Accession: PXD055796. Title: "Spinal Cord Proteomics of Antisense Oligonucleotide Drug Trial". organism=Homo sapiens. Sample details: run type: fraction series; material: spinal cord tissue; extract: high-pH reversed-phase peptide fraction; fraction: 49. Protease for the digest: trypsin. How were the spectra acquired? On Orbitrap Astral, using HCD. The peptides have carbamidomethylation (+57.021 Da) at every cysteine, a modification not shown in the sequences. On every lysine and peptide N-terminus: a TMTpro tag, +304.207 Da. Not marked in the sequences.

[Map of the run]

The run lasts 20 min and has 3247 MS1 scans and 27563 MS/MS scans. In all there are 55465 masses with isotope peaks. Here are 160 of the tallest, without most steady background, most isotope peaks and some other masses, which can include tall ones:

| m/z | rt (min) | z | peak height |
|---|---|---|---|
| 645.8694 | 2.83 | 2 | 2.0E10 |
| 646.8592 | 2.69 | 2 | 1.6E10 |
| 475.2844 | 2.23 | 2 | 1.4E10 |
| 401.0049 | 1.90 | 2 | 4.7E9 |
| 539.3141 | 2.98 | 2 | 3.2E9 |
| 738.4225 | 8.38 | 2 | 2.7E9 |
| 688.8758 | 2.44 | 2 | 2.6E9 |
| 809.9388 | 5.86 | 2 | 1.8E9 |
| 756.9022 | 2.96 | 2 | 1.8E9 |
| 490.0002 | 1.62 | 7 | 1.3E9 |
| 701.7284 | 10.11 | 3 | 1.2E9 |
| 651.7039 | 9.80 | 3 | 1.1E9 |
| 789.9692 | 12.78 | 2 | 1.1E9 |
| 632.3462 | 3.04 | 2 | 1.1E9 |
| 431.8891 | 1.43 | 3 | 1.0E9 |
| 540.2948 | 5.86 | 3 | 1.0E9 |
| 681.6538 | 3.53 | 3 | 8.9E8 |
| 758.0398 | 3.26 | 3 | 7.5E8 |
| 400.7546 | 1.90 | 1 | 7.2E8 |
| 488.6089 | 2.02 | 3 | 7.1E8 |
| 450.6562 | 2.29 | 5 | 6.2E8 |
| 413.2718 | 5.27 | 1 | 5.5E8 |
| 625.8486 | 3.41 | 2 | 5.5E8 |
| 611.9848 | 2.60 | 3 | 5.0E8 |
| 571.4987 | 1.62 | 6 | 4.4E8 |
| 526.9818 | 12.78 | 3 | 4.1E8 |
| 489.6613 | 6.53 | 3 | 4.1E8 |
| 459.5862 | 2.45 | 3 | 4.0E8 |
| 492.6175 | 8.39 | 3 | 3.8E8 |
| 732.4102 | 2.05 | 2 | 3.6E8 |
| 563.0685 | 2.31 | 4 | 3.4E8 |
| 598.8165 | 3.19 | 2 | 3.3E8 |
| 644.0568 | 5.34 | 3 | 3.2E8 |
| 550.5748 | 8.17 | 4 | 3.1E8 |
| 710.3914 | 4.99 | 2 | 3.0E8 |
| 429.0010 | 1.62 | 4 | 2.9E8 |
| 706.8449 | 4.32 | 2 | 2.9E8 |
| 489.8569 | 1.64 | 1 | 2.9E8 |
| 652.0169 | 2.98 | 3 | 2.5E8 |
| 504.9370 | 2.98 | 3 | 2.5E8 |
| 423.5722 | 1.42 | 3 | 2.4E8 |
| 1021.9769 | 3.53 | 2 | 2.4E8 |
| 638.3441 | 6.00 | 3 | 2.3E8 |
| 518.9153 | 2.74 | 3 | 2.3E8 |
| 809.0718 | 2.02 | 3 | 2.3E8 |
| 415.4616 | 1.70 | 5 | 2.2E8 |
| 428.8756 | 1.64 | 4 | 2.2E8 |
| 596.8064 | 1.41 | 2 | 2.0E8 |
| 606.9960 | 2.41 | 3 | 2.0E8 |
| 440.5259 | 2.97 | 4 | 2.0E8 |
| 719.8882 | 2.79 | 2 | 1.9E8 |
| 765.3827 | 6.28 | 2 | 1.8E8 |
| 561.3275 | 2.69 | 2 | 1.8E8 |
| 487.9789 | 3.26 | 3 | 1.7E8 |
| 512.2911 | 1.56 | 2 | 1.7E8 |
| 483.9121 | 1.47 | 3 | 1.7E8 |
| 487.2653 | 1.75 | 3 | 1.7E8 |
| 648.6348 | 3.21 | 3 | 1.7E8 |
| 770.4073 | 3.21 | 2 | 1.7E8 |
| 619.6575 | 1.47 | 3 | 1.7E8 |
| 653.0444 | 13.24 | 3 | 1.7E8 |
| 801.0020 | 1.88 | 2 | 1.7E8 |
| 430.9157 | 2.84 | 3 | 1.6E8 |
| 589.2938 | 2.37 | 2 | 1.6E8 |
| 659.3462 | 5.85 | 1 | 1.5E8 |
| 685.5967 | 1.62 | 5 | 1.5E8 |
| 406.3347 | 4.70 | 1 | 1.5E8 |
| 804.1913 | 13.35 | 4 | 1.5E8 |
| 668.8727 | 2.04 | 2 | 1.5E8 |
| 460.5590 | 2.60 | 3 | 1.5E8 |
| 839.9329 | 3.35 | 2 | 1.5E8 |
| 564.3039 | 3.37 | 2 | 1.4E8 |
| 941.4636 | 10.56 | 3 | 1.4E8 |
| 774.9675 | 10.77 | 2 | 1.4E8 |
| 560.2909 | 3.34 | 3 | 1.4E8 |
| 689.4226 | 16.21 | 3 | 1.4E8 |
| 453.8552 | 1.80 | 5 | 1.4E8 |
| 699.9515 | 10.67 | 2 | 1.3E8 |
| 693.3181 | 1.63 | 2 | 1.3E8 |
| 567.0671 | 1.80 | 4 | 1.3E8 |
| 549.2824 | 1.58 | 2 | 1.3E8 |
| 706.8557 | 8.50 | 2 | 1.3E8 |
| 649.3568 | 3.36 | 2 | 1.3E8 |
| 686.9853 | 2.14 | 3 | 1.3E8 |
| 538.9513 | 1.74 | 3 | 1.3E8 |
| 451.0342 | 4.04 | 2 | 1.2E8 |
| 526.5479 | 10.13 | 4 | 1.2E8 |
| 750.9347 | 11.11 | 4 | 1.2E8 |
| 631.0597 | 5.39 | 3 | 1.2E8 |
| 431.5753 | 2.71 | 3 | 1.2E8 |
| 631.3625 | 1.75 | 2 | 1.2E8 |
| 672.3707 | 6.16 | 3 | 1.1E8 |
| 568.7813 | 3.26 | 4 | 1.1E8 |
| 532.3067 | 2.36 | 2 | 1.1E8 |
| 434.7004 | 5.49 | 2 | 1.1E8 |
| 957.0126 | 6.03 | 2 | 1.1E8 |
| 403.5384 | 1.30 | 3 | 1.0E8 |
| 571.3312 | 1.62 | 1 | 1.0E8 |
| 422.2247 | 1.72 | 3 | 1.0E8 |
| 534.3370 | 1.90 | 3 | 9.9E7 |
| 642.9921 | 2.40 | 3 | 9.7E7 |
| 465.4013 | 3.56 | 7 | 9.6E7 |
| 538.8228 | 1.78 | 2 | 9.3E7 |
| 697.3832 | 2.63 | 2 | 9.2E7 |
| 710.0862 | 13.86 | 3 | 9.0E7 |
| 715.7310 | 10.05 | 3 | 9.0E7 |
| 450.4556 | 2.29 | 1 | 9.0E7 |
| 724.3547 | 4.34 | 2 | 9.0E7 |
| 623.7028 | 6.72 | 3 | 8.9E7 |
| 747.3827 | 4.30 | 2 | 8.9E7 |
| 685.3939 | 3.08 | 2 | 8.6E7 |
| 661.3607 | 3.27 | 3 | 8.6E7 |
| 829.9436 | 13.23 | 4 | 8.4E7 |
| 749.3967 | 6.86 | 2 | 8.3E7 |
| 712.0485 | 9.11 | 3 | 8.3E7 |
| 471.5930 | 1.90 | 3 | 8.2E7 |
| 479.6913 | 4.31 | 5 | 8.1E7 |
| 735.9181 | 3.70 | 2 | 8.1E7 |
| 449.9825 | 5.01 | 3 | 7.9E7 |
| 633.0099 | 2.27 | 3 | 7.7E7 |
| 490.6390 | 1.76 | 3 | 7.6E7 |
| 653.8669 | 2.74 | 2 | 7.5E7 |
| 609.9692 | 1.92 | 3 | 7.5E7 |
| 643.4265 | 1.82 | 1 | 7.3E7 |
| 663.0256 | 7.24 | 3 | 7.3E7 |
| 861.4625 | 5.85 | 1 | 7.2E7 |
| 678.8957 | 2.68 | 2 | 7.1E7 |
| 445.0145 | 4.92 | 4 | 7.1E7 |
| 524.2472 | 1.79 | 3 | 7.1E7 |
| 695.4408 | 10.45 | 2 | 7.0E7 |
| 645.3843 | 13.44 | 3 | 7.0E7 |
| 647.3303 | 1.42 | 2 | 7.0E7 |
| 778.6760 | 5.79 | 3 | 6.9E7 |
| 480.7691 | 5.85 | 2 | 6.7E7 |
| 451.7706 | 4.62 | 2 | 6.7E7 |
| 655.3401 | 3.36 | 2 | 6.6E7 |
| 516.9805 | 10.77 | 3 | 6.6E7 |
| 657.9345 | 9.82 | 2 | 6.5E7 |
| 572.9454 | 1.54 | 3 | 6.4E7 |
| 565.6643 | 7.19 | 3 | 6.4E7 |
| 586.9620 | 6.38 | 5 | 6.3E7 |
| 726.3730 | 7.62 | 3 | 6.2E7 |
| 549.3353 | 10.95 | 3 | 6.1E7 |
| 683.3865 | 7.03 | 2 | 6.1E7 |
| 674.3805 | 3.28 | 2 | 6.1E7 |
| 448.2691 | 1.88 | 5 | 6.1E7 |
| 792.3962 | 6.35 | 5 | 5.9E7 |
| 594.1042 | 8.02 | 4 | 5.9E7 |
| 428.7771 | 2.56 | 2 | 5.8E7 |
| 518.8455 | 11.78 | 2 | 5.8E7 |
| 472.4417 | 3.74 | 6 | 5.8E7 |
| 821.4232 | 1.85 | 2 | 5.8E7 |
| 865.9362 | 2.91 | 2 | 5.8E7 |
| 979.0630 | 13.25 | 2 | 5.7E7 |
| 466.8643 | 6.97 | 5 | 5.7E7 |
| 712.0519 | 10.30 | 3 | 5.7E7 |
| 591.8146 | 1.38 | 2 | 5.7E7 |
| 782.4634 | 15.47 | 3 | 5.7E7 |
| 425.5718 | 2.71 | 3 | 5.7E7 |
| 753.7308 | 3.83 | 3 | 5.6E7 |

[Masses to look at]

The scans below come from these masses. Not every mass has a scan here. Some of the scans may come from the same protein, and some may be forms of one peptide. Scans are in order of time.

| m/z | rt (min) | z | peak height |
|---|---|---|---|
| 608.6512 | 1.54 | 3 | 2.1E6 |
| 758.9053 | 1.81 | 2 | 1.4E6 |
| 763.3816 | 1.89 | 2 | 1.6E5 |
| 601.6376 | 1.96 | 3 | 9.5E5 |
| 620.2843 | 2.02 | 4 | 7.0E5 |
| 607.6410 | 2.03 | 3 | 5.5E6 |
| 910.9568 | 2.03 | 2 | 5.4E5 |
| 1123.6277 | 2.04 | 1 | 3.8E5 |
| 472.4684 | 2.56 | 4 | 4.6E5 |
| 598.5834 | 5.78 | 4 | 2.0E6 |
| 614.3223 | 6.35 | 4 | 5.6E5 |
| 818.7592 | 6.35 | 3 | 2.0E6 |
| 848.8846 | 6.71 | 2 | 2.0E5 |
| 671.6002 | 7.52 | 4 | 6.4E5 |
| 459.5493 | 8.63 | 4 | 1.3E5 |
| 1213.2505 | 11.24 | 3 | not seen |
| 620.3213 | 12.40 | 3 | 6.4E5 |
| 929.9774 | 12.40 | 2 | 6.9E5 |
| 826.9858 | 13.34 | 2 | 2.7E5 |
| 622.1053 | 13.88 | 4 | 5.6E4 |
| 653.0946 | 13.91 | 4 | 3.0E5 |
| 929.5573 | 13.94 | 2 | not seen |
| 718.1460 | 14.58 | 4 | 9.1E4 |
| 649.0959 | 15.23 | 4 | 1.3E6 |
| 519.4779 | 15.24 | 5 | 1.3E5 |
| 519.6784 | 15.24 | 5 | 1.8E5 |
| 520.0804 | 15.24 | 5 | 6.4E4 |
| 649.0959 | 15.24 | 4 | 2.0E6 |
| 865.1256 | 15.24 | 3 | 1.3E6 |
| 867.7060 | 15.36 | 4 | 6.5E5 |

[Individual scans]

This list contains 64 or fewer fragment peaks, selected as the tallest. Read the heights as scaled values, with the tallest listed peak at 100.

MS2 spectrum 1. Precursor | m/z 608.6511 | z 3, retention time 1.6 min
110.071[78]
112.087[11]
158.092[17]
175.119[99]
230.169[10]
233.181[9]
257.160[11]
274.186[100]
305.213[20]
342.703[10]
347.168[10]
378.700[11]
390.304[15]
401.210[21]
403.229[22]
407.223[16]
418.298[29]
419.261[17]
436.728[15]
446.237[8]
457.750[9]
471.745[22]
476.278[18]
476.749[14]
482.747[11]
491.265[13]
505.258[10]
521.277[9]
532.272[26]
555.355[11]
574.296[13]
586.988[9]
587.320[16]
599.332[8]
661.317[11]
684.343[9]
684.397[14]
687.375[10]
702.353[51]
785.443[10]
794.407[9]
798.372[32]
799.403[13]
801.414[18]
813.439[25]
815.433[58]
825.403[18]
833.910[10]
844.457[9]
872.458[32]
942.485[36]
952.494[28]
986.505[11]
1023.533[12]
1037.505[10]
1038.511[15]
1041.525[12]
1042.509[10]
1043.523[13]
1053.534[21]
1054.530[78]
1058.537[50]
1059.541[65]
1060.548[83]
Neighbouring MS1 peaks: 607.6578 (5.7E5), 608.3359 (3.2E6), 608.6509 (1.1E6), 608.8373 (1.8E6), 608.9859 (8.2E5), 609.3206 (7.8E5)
Match: NGPNNAHIQQVGDR [0.99]
Assignments: 110.071: imm. H; 112.087: imm. R-NH3; 158.092: y1-NH3; 175.119: y1; 305.213: intact tag; 347.168: y3; 419.261: b1; 446.237: y4; 476.278: b2; 476.749: y8^2; 505.258: b7^2; 574.296: y5; 684.343: y6-H2O; 687.375: b4; 702.353: y6; 801.414: b5; 815.433: y7; 825.403: b13^2; 844.457: a6; 872.458: b6; 952.494: y8; 1023.533: y9

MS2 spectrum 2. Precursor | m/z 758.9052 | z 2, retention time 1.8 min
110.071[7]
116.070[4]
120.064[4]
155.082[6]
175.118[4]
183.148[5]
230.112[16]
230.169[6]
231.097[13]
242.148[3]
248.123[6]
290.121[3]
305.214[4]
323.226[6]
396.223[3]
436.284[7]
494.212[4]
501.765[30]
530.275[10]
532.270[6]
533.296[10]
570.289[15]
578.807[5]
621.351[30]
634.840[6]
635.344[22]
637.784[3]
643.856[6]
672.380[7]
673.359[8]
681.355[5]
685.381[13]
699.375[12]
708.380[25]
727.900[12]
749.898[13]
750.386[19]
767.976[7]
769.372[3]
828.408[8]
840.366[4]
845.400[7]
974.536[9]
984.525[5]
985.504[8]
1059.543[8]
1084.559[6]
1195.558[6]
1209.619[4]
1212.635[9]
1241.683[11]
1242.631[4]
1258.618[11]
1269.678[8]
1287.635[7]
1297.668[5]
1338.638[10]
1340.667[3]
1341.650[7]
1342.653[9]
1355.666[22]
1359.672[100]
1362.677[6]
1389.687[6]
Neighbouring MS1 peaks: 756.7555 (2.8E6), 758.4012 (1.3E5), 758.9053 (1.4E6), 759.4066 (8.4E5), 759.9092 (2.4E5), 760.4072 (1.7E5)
Match: NNRPSEGPLQT [0.99]
Assignments: 120.064: y1; 230.112: y2-H2O; 231.097: y2-NH3; 248.123: y2; 305.214: intact tag; 396.223: int. GPLQ; 501.765: b6^2; 530.275: b7^2; 533.296: b2; 570.289: b8-NH3^2; 578.807: b8^2; 635.344: b9^2; 672.380: b3-NH3; 699.375: b10^2; 749.898: precursor-H2O^2; 750.386: precursor-NH3^2; 828.408: y8; 985.504: b6-NH3; 1059.543: b7; 1241.683: a9; 1269.678: b9

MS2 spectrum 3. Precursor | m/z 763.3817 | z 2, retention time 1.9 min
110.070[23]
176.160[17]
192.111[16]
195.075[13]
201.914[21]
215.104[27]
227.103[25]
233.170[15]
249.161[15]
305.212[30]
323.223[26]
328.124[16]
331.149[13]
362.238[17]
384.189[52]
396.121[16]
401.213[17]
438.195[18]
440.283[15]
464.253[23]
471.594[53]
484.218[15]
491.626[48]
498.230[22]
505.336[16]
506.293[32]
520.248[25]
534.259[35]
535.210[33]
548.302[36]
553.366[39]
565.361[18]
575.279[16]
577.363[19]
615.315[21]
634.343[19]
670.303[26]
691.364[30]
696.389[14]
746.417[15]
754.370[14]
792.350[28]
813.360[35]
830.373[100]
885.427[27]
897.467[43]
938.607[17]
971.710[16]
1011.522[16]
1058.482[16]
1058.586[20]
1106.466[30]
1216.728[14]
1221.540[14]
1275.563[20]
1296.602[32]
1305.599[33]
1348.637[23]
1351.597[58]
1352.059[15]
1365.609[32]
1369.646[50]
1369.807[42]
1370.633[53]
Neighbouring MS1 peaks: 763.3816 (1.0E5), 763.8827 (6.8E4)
Match: YIDSNNNPER [0.99]
Assignments: 305.212: intact tag; 384.189: y3-NH3; 401.213: y3; 440.283: a1; 498.230: y4-NH3; 553.366: a2; 696.389: b3; 754.370: precursor-H2O^2; 830.373: y7; 897.467: b5; 1058.482: y9

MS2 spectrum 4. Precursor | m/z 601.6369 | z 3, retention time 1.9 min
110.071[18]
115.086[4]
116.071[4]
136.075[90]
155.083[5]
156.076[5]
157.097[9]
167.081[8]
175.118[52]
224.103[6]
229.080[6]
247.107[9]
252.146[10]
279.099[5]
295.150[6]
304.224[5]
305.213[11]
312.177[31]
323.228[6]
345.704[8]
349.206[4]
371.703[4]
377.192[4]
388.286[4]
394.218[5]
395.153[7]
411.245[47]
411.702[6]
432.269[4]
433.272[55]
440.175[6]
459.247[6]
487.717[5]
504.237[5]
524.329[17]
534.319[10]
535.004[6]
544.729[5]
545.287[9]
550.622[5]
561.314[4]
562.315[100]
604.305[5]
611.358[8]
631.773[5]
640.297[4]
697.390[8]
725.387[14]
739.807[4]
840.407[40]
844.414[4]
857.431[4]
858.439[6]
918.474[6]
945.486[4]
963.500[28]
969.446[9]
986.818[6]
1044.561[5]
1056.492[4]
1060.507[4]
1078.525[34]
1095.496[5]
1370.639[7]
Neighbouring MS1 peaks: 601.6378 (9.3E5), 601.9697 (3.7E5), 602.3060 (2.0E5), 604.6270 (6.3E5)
Match: QEYDESGPS[-18.0106]IVHR [0.40]; QEYDES[-18.0106]GPSIVHR [0.35]
Too few site-determining ions to place the modification firmly.
Assignments under the best match: 110.071: imm. H; 136.075: imm. Y; 155.083: int. GP; 167.081: int. PS[-18.0106]; 175.118: y1; 224.103: int. GPS[-18.0106]; 279.099: int. YD; 295.150: y2-NH3; 305.213: intact tag; 312.177: y2; 345.704: y6^2; 394.218: y3-NH3; 411.245: y3; 433.272: b1; 524.329: y4; 534.319: a2; 545.287: b2-NH3; 562.315: b2; 697.390: a3; 840.407: b4; 945.486: y9-H2O; 963.500: y9; 969.446: b5; 1060.507: y10-H2O; 1078.525: y10; 1095.496: b7-H2O; 1370.639: y12

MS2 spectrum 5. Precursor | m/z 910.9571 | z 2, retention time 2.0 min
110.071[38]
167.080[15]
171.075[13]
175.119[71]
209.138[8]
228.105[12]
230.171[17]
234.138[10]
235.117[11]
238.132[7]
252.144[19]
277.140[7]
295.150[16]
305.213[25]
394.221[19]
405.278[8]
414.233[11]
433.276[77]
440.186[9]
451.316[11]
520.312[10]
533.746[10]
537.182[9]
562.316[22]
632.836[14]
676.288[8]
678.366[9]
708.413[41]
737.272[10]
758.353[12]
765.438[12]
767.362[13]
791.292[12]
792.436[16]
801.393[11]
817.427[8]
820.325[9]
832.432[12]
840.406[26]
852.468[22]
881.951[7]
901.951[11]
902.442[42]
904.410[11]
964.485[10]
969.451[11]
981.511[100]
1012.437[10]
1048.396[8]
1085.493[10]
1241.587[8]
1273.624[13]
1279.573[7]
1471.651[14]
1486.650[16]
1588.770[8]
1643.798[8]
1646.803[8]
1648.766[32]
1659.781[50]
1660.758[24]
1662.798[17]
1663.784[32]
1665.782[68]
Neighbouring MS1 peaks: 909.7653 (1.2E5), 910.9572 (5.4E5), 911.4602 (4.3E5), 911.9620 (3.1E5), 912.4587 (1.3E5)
Match: QEYDESGPSIVHR [0.99]
Assignments: 110.071: imm. H; 175.119: y1; 295.150: y2-NH3; 305.213: intact tag; 394.221: y3-NH3; 405.278: a1; 433.276: b1; 537.182: int. EYDE; 562.316: b2; 708.413: y6; 765.438: y7; 840.406: b4; 852.468: y8; 901.951: precursor-H2O^2; 902.442: precursor-NH3^2; 964.485: y9-NH3; 969.451: b5; 981.511: y9; 1241.587: y11-H2O; 1279.573: b9-H2O; 1646.803: b12

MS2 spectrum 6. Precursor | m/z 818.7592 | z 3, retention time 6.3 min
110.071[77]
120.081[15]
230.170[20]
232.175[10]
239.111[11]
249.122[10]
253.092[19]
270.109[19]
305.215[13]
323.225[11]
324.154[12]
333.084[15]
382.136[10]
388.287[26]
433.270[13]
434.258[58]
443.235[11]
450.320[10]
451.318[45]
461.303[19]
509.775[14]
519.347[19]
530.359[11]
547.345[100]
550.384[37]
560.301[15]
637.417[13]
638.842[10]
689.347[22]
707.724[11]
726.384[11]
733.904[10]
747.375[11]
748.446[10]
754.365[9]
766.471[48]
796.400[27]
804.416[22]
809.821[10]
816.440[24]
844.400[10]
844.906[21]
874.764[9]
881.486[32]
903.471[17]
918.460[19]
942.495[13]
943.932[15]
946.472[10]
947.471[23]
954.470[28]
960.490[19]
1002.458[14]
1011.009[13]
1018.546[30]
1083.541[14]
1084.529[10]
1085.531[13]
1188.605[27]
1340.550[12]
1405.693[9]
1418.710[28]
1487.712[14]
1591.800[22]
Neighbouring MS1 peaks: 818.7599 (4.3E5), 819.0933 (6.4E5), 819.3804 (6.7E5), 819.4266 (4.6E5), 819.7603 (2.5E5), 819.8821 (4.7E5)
Match: ELPGDSGVEFTHDESVK [0.99]
Assignments: 110.071: imm. H; 120.081: imm. F; 239.111: int. TH; 249.122: int. FT; 253.092: int. HD; 270.109: int. PGD; 305.215: intact tag; 382.136: int. HDE; 434.258: b1; 451.318: y1; 509.775: y6^2; 519.347: a2; 547.345: b2; 550.384: y2; 560.301: y7^2; 637.417: y3; 689.347: y9-H2O^2; 748.446: y4-H2O; 816.440: b5; 844.906: b13^2; 881.486: y5; 903.471: b6; 943.932: b15-H2O^2; 954.470: y15^2; 960.490: b7; 1011.009: y16^2; 1018.546: y6; 1188.605: b9; 1418.710: b11-H2O

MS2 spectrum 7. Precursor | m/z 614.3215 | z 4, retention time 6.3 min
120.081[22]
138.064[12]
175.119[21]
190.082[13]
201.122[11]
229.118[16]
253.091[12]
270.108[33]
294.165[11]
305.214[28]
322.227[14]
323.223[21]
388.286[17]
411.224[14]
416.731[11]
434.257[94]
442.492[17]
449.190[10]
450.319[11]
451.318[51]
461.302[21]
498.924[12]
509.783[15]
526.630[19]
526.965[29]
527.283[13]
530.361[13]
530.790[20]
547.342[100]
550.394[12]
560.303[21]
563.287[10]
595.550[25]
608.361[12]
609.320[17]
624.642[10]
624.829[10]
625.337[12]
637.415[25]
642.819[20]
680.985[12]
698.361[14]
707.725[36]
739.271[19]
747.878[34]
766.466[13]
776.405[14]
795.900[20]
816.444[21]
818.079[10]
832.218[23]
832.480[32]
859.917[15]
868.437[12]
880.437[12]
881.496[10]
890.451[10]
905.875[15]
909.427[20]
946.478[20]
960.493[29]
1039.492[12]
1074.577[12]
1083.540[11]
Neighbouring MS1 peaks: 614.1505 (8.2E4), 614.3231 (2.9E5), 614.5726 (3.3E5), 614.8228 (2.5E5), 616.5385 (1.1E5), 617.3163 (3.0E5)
The same neutral mass as scan 6, in a different charge state and at about the same time. The peaks in common include that scan's b5, b7, y1, y2, y3, y5, y6^2 and y7^2.
Match: ELPGDSGVEFTHDESVK [0.99]
Assignments: 120.081: imm. F; 201.122: int. VE-CO; 229.118: int. VE; 270.108: int. PGD; 305.214: intact tag; 434.257: b1; 451.318: y1; 498.924: y10^3; 509.783: y6^2; 547.342: b2; 550.394: y2; 560.303: y7^2; 624.829: y8-H2O^2; 637.415: y3; 698.361: y9^2; 747.878: y10^2; 766.466: y4; 776.405: y11^2; 816.444: b5; 868.437: y13-H2O^2; 881.496: y5; 909.427: b14^2; 960.493: b7

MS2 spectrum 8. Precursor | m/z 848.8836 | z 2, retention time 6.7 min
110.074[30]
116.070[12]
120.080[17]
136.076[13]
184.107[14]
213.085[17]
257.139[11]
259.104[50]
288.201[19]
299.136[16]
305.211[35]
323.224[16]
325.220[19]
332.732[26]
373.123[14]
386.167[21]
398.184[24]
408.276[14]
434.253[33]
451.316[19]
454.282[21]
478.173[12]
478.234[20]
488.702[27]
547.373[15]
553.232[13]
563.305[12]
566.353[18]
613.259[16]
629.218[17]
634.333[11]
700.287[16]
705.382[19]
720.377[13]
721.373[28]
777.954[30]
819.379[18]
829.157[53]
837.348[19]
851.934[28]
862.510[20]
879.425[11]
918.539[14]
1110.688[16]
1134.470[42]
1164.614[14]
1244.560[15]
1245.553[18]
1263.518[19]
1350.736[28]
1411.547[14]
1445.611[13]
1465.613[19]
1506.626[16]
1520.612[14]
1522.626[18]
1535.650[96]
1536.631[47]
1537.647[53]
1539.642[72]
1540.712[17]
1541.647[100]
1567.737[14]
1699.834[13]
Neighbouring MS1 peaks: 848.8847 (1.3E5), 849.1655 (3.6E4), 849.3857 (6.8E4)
Match: EEASFESCFMR [0.99]
Assignments: 120.080: imm. F; 305.211: intact tag; 434.253: b1; 488.702: y7^2; 563.305: b2; 613.259: y4; 634.333: b3; 700.287: y5; 721.373: b4; 1134.470: y9; 1244.560: b8; 1245.553: b8 M+1; 1263.518: y10; 1522.626: b10

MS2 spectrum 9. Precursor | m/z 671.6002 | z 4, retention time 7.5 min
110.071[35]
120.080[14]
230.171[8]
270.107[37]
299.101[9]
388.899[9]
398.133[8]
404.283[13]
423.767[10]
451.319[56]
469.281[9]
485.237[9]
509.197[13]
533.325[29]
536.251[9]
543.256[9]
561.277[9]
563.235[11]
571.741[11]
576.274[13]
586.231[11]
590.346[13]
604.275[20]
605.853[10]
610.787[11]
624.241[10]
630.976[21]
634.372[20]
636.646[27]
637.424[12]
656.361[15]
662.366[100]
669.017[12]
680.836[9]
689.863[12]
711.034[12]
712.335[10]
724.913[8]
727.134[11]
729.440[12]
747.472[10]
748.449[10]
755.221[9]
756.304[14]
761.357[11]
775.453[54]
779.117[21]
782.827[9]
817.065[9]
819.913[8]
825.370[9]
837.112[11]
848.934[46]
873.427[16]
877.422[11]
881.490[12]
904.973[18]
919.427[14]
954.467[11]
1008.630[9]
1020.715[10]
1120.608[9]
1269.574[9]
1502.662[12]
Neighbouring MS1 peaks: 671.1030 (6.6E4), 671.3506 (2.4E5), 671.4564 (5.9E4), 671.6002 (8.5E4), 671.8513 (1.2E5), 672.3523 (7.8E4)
Match: VEELPGDSGVEFTHDESVK picked at isotope +1 [0.99]
Assignments: 110.071: imm. H; 120.080: imm. F; 270.107: int. PGD; 404.283: b1; 451.319: y1; 533.325: b2; 634.372: a3; 636.646: y15^3; 637.424: y3; 662.366: b3; 748.449: y4-H2O; 775.453: b4; 819.913: y12^2; 877.422: y13^2; 881.490: y5; 954.467: y15^2

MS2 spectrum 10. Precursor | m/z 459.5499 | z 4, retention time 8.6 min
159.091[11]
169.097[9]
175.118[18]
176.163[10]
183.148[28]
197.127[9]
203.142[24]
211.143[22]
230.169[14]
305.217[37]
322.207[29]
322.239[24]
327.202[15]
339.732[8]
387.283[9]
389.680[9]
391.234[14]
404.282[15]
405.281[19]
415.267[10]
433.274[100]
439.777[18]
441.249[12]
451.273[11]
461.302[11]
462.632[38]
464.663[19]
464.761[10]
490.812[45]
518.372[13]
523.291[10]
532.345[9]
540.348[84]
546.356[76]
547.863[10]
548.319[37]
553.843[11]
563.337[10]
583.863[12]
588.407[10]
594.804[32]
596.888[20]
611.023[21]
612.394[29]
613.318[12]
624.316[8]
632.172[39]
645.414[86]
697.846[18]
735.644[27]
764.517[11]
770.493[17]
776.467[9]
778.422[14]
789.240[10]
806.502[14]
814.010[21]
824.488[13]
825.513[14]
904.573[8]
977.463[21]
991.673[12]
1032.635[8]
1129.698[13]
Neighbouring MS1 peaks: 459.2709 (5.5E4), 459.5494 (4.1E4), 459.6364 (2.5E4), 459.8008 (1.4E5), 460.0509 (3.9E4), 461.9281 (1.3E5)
Match: QLPLVKPYLR [0.99]
Assignments: 175.118: y1; 305.217: intact tag; 405.281: a1; 433.274: b1; 451.273: y3; 490.812: y5^2; 540.348: y6^2; 546.356: b2; 548.319: y4; 596.888: y7^2; 612.394: precursor^3; 645.414: y8^2

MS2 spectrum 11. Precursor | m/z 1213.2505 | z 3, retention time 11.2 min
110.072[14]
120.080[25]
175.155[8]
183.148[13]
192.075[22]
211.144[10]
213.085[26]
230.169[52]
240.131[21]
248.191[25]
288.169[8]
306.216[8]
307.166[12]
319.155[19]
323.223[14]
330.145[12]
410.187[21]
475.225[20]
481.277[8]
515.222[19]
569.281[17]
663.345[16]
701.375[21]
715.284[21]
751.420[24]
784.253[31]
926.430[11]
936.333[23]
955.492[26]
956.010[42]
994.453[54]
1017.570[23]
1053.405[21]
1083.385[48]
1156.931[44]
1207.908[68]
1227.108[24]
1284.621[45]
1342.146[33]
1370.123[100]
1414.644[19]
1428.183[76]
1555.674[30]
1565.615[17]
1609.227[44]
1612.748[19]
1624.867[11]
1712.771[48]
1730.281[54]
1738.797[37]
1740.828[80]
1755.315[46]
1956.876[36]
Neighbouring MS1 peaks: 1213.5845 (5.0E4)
Match: not identified

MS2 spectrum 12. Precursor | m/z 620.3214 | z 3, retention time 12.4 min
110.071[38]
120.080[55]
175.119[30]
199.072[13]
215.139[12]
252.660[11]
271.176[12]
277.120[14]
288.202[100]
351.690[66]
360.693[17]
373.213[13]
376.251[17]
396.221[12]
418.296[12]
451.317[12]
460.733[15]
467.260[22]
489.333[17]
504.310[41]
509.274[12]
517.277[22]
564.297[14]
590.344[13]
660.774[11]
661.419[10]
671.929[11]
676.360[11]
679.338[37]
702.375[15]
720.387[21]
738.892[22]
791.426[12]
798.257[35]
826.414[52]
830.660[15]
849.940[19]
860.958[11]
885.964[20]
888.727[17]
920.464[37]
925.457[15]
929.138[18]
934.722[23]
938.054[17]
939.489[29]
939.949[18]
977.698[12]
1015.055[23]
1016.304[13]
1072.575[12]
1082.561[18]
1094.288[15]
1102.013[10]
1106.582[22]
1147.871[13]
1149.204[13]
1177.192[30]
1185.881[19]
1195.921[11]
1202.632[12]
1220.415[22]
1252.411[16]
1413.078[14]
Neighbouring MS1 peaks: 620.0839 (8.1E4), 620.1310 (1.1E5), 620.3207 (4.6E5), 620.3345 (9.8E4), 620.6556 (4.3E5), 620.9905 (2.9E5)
Match: AQDTAELFFEDIR [0.99]
Assignments: 120.080: imm. F; 175.119: y1; 271.176: y2-NH3; 288.202: y2; 376.251: b1; 504.310: b2; 679.338: y5; 702.375: b4-H2O; 720.387: b4; 791.426: b5; 826.414: y6; 920.464: b6; 939.489: y7

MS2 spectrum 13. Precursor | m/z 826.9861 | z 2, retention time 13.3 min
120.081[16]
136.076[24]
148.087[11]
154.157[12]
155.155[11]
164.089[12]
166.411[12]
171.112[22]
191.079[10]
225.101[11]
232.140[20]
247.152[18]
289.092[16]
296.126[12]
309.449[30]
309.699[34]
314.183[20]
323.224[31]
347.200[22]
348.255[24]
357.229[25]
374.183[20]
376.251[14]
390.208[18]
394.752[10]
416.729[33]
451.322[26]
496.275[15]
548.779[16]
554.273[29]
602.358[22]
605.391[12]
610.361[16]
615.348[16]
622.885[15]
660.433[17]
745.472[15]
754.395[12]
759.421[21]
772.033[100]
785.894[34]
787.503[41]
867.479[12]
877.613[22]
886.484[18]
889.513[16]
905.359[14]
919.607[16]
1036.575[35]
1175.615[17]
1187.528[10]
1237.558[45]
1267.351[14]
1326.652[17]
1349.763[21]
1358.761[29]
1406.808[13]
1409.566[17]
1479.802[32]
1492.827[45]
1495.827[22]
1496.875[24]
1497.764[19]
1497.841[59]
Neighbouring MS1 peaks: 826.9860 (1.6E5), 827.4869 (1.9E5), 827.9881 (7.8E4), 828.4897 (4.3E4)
Match: AIQAVLSLYASGR [0.55]
Assignments: 136.076: imm. Y; 232.140: y2; 348.255: a1; 376.251: b1; 390.208: y4; 787.503: b5; 1036.575: y10

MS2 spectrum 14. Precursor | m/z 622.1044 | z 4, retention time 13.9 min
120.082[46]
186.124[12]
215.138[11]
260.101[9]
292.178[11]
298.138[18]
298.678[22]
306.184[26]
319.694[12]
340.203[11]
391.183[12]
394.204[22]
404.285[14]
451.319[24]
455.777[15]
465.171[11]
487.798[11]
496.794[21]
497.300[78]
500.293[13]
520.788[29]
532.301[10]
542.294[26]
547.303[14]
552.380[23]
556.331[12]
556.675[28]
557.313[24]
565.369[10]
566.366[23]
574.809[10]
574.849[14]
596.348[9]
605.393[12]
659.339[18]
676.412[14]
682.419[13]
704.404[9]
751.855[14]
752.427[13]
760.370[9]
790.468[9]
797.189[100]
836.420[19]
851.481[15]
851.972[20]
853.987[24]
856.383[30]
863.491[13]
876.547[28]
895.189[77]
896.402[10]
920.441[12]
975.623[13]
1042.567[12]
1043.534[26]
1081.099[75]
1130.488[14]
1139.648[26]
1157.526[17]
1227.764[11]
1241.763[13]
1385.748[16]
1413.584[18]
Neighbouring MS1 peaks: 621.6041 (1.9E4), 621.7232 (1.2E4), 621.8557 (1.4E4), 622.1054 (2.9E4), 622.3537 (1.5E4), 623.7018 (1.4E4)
Match: no peptide assigned

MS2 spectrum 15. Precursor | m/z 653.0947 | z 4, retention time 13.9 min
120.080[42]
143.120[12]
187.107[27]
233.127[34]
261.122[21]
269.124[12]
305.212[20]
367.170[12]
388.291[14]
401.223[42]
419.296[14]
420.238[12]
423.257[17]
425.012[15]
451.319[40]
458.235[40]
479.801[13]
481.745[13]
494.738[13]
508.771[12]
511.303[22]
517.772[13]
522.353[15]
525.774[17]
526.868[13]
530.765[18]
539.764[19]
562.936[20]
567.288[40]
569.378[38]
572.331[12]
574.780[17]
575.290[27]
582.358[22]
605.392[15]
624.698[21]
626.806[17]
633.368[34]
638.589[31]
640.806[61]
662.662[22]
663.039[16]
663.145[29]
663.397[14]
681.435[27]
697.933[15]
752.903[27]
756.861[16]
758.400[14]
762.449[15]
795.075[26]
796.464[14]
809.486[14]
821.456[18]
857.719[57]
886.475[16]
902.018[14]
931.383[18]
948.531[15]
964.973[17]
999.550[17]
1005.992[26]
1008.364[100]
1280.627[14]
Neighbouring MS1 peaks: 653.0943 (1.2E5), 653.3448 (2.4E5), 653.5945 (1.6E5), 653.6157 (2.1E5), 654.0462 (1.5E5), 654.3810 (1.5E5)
Match: HNIMDFAM[+15.9949]PYFIQVMK [0.75]; HNIM[+15.9949]DFAMPYFIQVMK [0.15]
Too few site-determining ions to place the modification firmly.
Assignments under the best match: 120.080: imm. F; 305.212: intact tag; 451.319: y1; 458.235: b5^2; 567.288: b7^2; 582.358: y2; 640.806: b8^2; 681.435: y3; 809.486: y4; 964.973: b13^2; 1005.992: b14-NH3^2

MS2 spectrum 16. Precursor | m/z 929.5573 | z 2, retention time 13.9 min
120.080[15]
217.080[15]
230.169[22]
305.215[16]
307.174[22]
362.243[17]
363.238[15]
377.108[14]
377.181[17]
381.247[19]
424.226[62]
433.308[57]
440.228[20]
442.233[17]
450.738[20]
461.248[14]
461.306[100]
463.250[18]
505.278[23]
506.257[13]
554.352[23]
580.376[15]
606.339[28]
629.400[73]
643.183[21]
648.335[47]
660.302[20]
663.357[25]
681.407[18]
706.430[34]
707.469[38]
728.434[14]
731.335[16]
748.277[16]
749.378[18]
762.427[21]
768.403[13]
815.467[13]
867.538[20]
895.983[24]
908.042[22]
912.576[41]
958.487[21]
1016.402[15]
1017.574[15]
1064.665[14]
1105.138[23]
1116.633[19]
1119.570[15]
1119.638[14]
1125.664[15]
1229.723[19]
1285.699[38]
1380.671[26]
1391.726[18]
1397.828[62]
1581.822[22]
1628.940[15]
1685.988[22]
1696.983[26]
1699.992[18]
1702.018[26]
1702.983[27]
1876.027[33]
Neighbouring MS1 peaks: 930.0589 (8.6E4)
Match: GVPALVALVASSQSVR [0.90]
Assignments: 305.215: intact tag; 362.243: b1; 433.308: a2; 461.306: b2; 629.400: b4; 912.576: b7; 1017.574: y10; 1116.633: y11; 1229.723: y12; 1397.828: y14

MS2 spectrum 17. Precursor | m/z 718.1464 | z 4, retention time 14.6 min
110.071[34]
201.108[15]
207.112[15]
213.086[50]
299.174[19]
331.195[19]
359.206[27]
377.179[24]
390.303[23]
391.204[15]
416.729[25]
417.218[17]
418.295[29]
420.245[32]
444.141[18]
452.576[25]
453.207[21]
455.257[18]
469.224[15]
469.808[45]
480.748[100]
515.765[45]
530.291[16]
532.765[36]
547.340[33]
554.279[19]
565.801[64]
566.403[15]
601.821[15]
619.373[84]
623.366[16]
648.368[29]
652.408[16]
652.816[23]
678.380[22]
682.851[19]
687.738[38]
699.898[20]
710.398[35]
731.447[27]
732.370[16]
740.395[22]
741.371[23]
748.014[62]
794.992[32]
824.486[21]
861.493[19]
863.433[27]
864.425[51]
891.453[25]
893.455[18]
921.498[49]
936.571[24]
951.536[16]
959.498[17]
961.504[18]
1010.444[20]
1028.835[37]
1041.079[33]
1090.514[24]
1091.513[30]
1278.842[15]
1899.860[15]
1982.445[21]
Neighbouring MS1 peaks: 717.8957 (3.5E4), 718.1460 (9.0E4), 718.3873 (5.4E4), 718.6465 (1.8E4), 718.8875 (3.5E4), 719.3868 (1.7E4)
Match: unidentified

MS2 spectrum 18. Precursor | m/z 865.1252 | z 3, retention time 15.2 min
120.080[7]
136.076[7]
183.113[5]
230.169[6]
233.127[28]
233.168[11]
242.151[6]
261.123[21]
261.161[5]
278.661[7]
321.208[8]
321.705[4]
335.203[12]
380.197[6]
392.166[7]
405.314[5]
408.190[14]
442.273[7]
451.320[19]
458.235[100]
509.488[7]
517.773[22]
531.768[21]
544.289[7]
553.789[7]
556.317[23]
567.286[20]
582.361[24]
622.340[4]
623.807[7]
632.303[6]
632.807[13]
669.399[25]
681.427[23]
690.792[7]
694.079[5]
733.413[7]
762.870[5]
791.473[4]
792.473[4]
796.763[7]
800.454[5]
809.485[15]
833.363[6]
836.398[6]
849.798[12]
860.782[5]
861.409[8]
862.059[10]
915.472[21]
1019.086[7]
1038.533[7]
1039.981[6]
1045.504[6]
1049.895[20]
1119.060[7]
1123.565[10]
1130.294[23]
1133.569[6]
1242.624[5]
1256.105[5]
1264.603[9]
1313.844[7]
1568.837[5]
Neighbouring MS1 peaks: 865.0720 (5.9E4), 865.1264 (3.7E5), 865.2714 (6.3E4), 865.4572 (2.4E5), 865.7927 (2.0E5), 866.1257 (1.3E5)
Match: HNIMDFAMPYFIQVMK [0.99]
Assignments: 120.080: imm. F; 136.076: imm. Y; 233.127: int. PY-CO; 242.151: int. IQ; 261.123: int. PY; 261.161: int. FI; 278.661: b2^2; 335.203: b3^2; 408.190: int. PYF; 442.273: b1; 451.320: y1; 458.235: b5^2; 531.768: b6^2; 556.317: b2; 567.286: b7^2; 582.361: y2; 623.807: b8-H2O^2; 632.807: b8^2; 669.399: b3; 681.427: y3; 762.870: b10^2; 791.473: y4-H2O; 792.473: y4-H2O M+1; 809.485: y4; 836.398: b11^2; 915.472: b5; 1045.504: b6-NH3; 1133.569: b7; 1264.603: b8

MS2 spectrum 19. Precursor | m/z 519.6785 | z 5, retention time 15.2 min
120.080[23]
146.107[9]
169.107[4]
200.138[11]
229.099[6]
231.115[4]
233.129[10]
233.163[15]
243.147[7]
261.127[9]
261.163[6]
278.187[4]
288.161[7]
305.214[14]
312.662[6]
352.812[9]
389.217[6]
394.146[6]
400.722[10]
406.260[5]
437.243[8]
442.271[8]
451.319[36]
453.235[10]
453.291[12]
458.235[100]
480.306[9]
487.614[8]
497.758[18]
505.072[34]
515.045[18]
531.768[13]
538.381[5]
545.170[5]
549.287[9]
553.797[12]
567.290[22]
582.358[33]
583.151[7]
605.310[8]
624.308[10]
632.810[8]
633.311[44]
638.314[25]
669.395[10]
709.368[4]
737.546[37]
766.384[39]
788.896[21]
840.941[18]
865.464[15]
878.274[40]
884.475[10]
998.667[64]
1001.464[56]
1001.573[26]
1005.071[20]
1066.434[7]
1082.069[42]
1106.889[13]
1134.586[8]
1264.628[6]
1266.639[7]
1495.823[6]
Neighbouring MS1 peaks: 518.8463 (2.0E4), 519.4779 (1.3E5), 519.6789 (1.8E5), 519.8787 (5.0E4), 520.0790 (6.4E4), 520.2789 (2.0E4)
Match: HNIMDFAMPYFIQVMK picked at isotope +1 [0.99]
Assignments: 120.080: imm. F; 305.214: intact tag; 389.217: int. FIQ; 400.722: b4^2; 442.271: b1; 451.319: y1; 458.235: b5^2; 531.768: b6^2; 567.290: b7^2; 582.358: y2; 632.810: b8^2; 633.311: b8^2 M+1; 669.395: b3; 1264.628: b8

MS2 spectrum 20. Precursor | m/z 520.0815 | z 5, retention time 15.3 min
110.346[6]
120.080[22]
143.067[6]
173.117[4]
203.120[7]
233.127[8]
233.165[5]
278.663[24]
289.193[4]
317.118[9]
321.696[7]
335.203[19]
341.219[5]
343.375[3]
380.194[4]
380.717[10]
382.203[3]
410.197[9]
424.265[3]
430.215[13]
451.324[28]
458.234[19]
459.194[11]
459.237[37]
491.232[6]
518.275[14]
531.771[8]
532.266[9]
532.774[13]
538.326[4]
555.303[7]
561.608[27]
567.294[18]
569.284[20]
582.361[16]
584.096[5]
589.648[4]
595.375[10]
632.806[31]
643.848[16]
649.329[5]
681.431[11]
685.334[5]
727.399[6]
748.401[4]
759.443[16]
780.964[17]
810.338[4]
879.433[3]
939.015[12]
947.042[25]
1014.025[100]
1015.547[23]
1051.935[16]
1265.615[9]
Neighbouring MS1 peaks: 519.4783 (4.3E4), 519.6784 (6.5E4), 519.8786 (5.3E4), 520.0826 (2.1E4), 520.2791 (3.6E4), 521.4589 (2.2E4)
Match: HNIMDFAMPYFIQVMK picked at isotope +3 [0.99]
Assignments: 120.080: imm. F; 278.663: b2^2; 335.203: b3^2; 341.219: y3^2; 451.324: y1; 458.234: b5^2; 531.771: b6^2; 567.294: b7^2; 582.361: y2; 632.806: b8^2; 681.431: y3; 748.401: int. PYFIQV

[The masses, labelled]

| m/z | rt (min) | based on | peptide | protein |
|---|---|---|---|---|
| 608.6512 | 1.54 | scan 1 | NGPNNAHIQQVGDR | CLTC (or a close relative) |
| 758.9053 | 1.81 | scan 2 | NNRPSEGPLQT | CLTC |
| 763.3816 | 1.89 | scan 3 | YIDSNNNPER | CLTC |
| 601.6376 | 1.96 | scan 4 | QEYDESGPS[-18.0106]IVHR (only a guess) | ACTG1 (or a close relative), if the peptide is right |
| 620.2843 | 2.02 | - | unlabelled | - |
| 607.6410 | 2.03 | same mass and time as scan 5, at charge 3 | QEYDESGPSIVHR | ACTG1 (or a close relative) |
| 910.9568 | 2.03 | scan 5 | QEYDESGPSIVHR | ACTG1 (or a close relative) |
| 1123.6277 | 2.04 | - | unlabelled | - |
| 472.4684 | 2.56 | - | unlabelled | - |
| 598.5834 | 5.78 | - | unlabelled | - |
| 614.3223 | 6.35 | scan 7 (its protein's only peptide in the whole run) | ELPGDSGVEFTHDESVK | FBXO2 (rests on one peptide) |
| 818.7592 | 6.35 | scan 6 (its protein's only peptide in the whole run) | ELPGDSGVEFTHDESVK | FBXO2 (rests on one peptide) |
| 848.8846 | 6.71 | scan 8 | EEASFESCFMR | SYT12 |
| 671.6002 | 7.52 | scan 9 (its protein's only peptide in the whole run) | VEELPGDSGVEFTHDESVK picked at isotope +1 | FBXO2 (rests on one peptide) |
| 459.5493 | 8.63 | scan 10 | QLPLVKPYLR | CLTC (or a close relative) |
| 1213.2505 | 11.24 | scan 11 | unlabelled | - |
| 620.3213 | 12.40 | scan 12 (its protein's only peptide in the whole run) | AQDTAELFFEDIR | ACADL (rests on one peptide) |
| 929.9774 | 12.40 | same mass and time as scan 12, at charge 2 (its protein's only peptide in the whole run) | AQDTAELFFEDIR | ACADL (rests on one peptide) |
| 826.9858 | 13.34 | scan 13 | AIQAVLSLYASGR (uncertain) | ACTG1 (or a close relative), if the peptide is right |
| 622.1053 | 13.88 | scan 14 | unlabelled | - |
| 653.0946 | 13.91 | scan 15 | HNIMDFAM[+15.9949]PYFIQVMK (site uncertain) | CLTC |
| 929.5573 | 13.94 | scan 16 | GVPALVALVASSQSVR | ARVCF |
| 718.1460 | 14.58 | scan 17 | unlabelled | - |
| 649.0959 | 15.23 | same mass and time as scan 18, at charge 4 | HNIMDFAMPYFIQVMK | CLTC |
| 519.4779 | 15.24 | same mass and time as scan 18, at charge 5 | HNIMDFAMPYFIQVMK | CLTC |
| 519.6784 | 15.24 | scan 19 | HNIMDFAMPYFIQVMK picked at isotope +1 | CLTC |
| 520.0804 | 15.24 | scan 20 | HNIMDFAMPYFIQVMK picked at isotope +3 | CLTC |
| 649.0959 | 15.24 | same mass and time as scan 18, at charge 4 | HNIMDFAMPYFIQVMK | CLTC |
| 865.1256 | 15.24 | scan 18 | HNIMDFAMPYFIQVMK | CLTC |
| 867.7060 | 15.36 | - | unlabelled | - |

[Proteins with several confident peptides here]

- Scans 1, 2, 3, 10, 15, 18, 19 and 20: 5 peptides of Clathrin heavy chain 1 (CLTC, Q00610). These scans cover residues 572-582, 883-892, 1191-1204, 1444-1453 and 1589-1604 of its 1675 residues. 2 of the peptides could also come from a close relative.
- Scans 6, 7 and 9: 2 peptides of F-box only protein 2 (FBXO2, Q9UK22). These scans cover residues 148-166 of its 296 residues.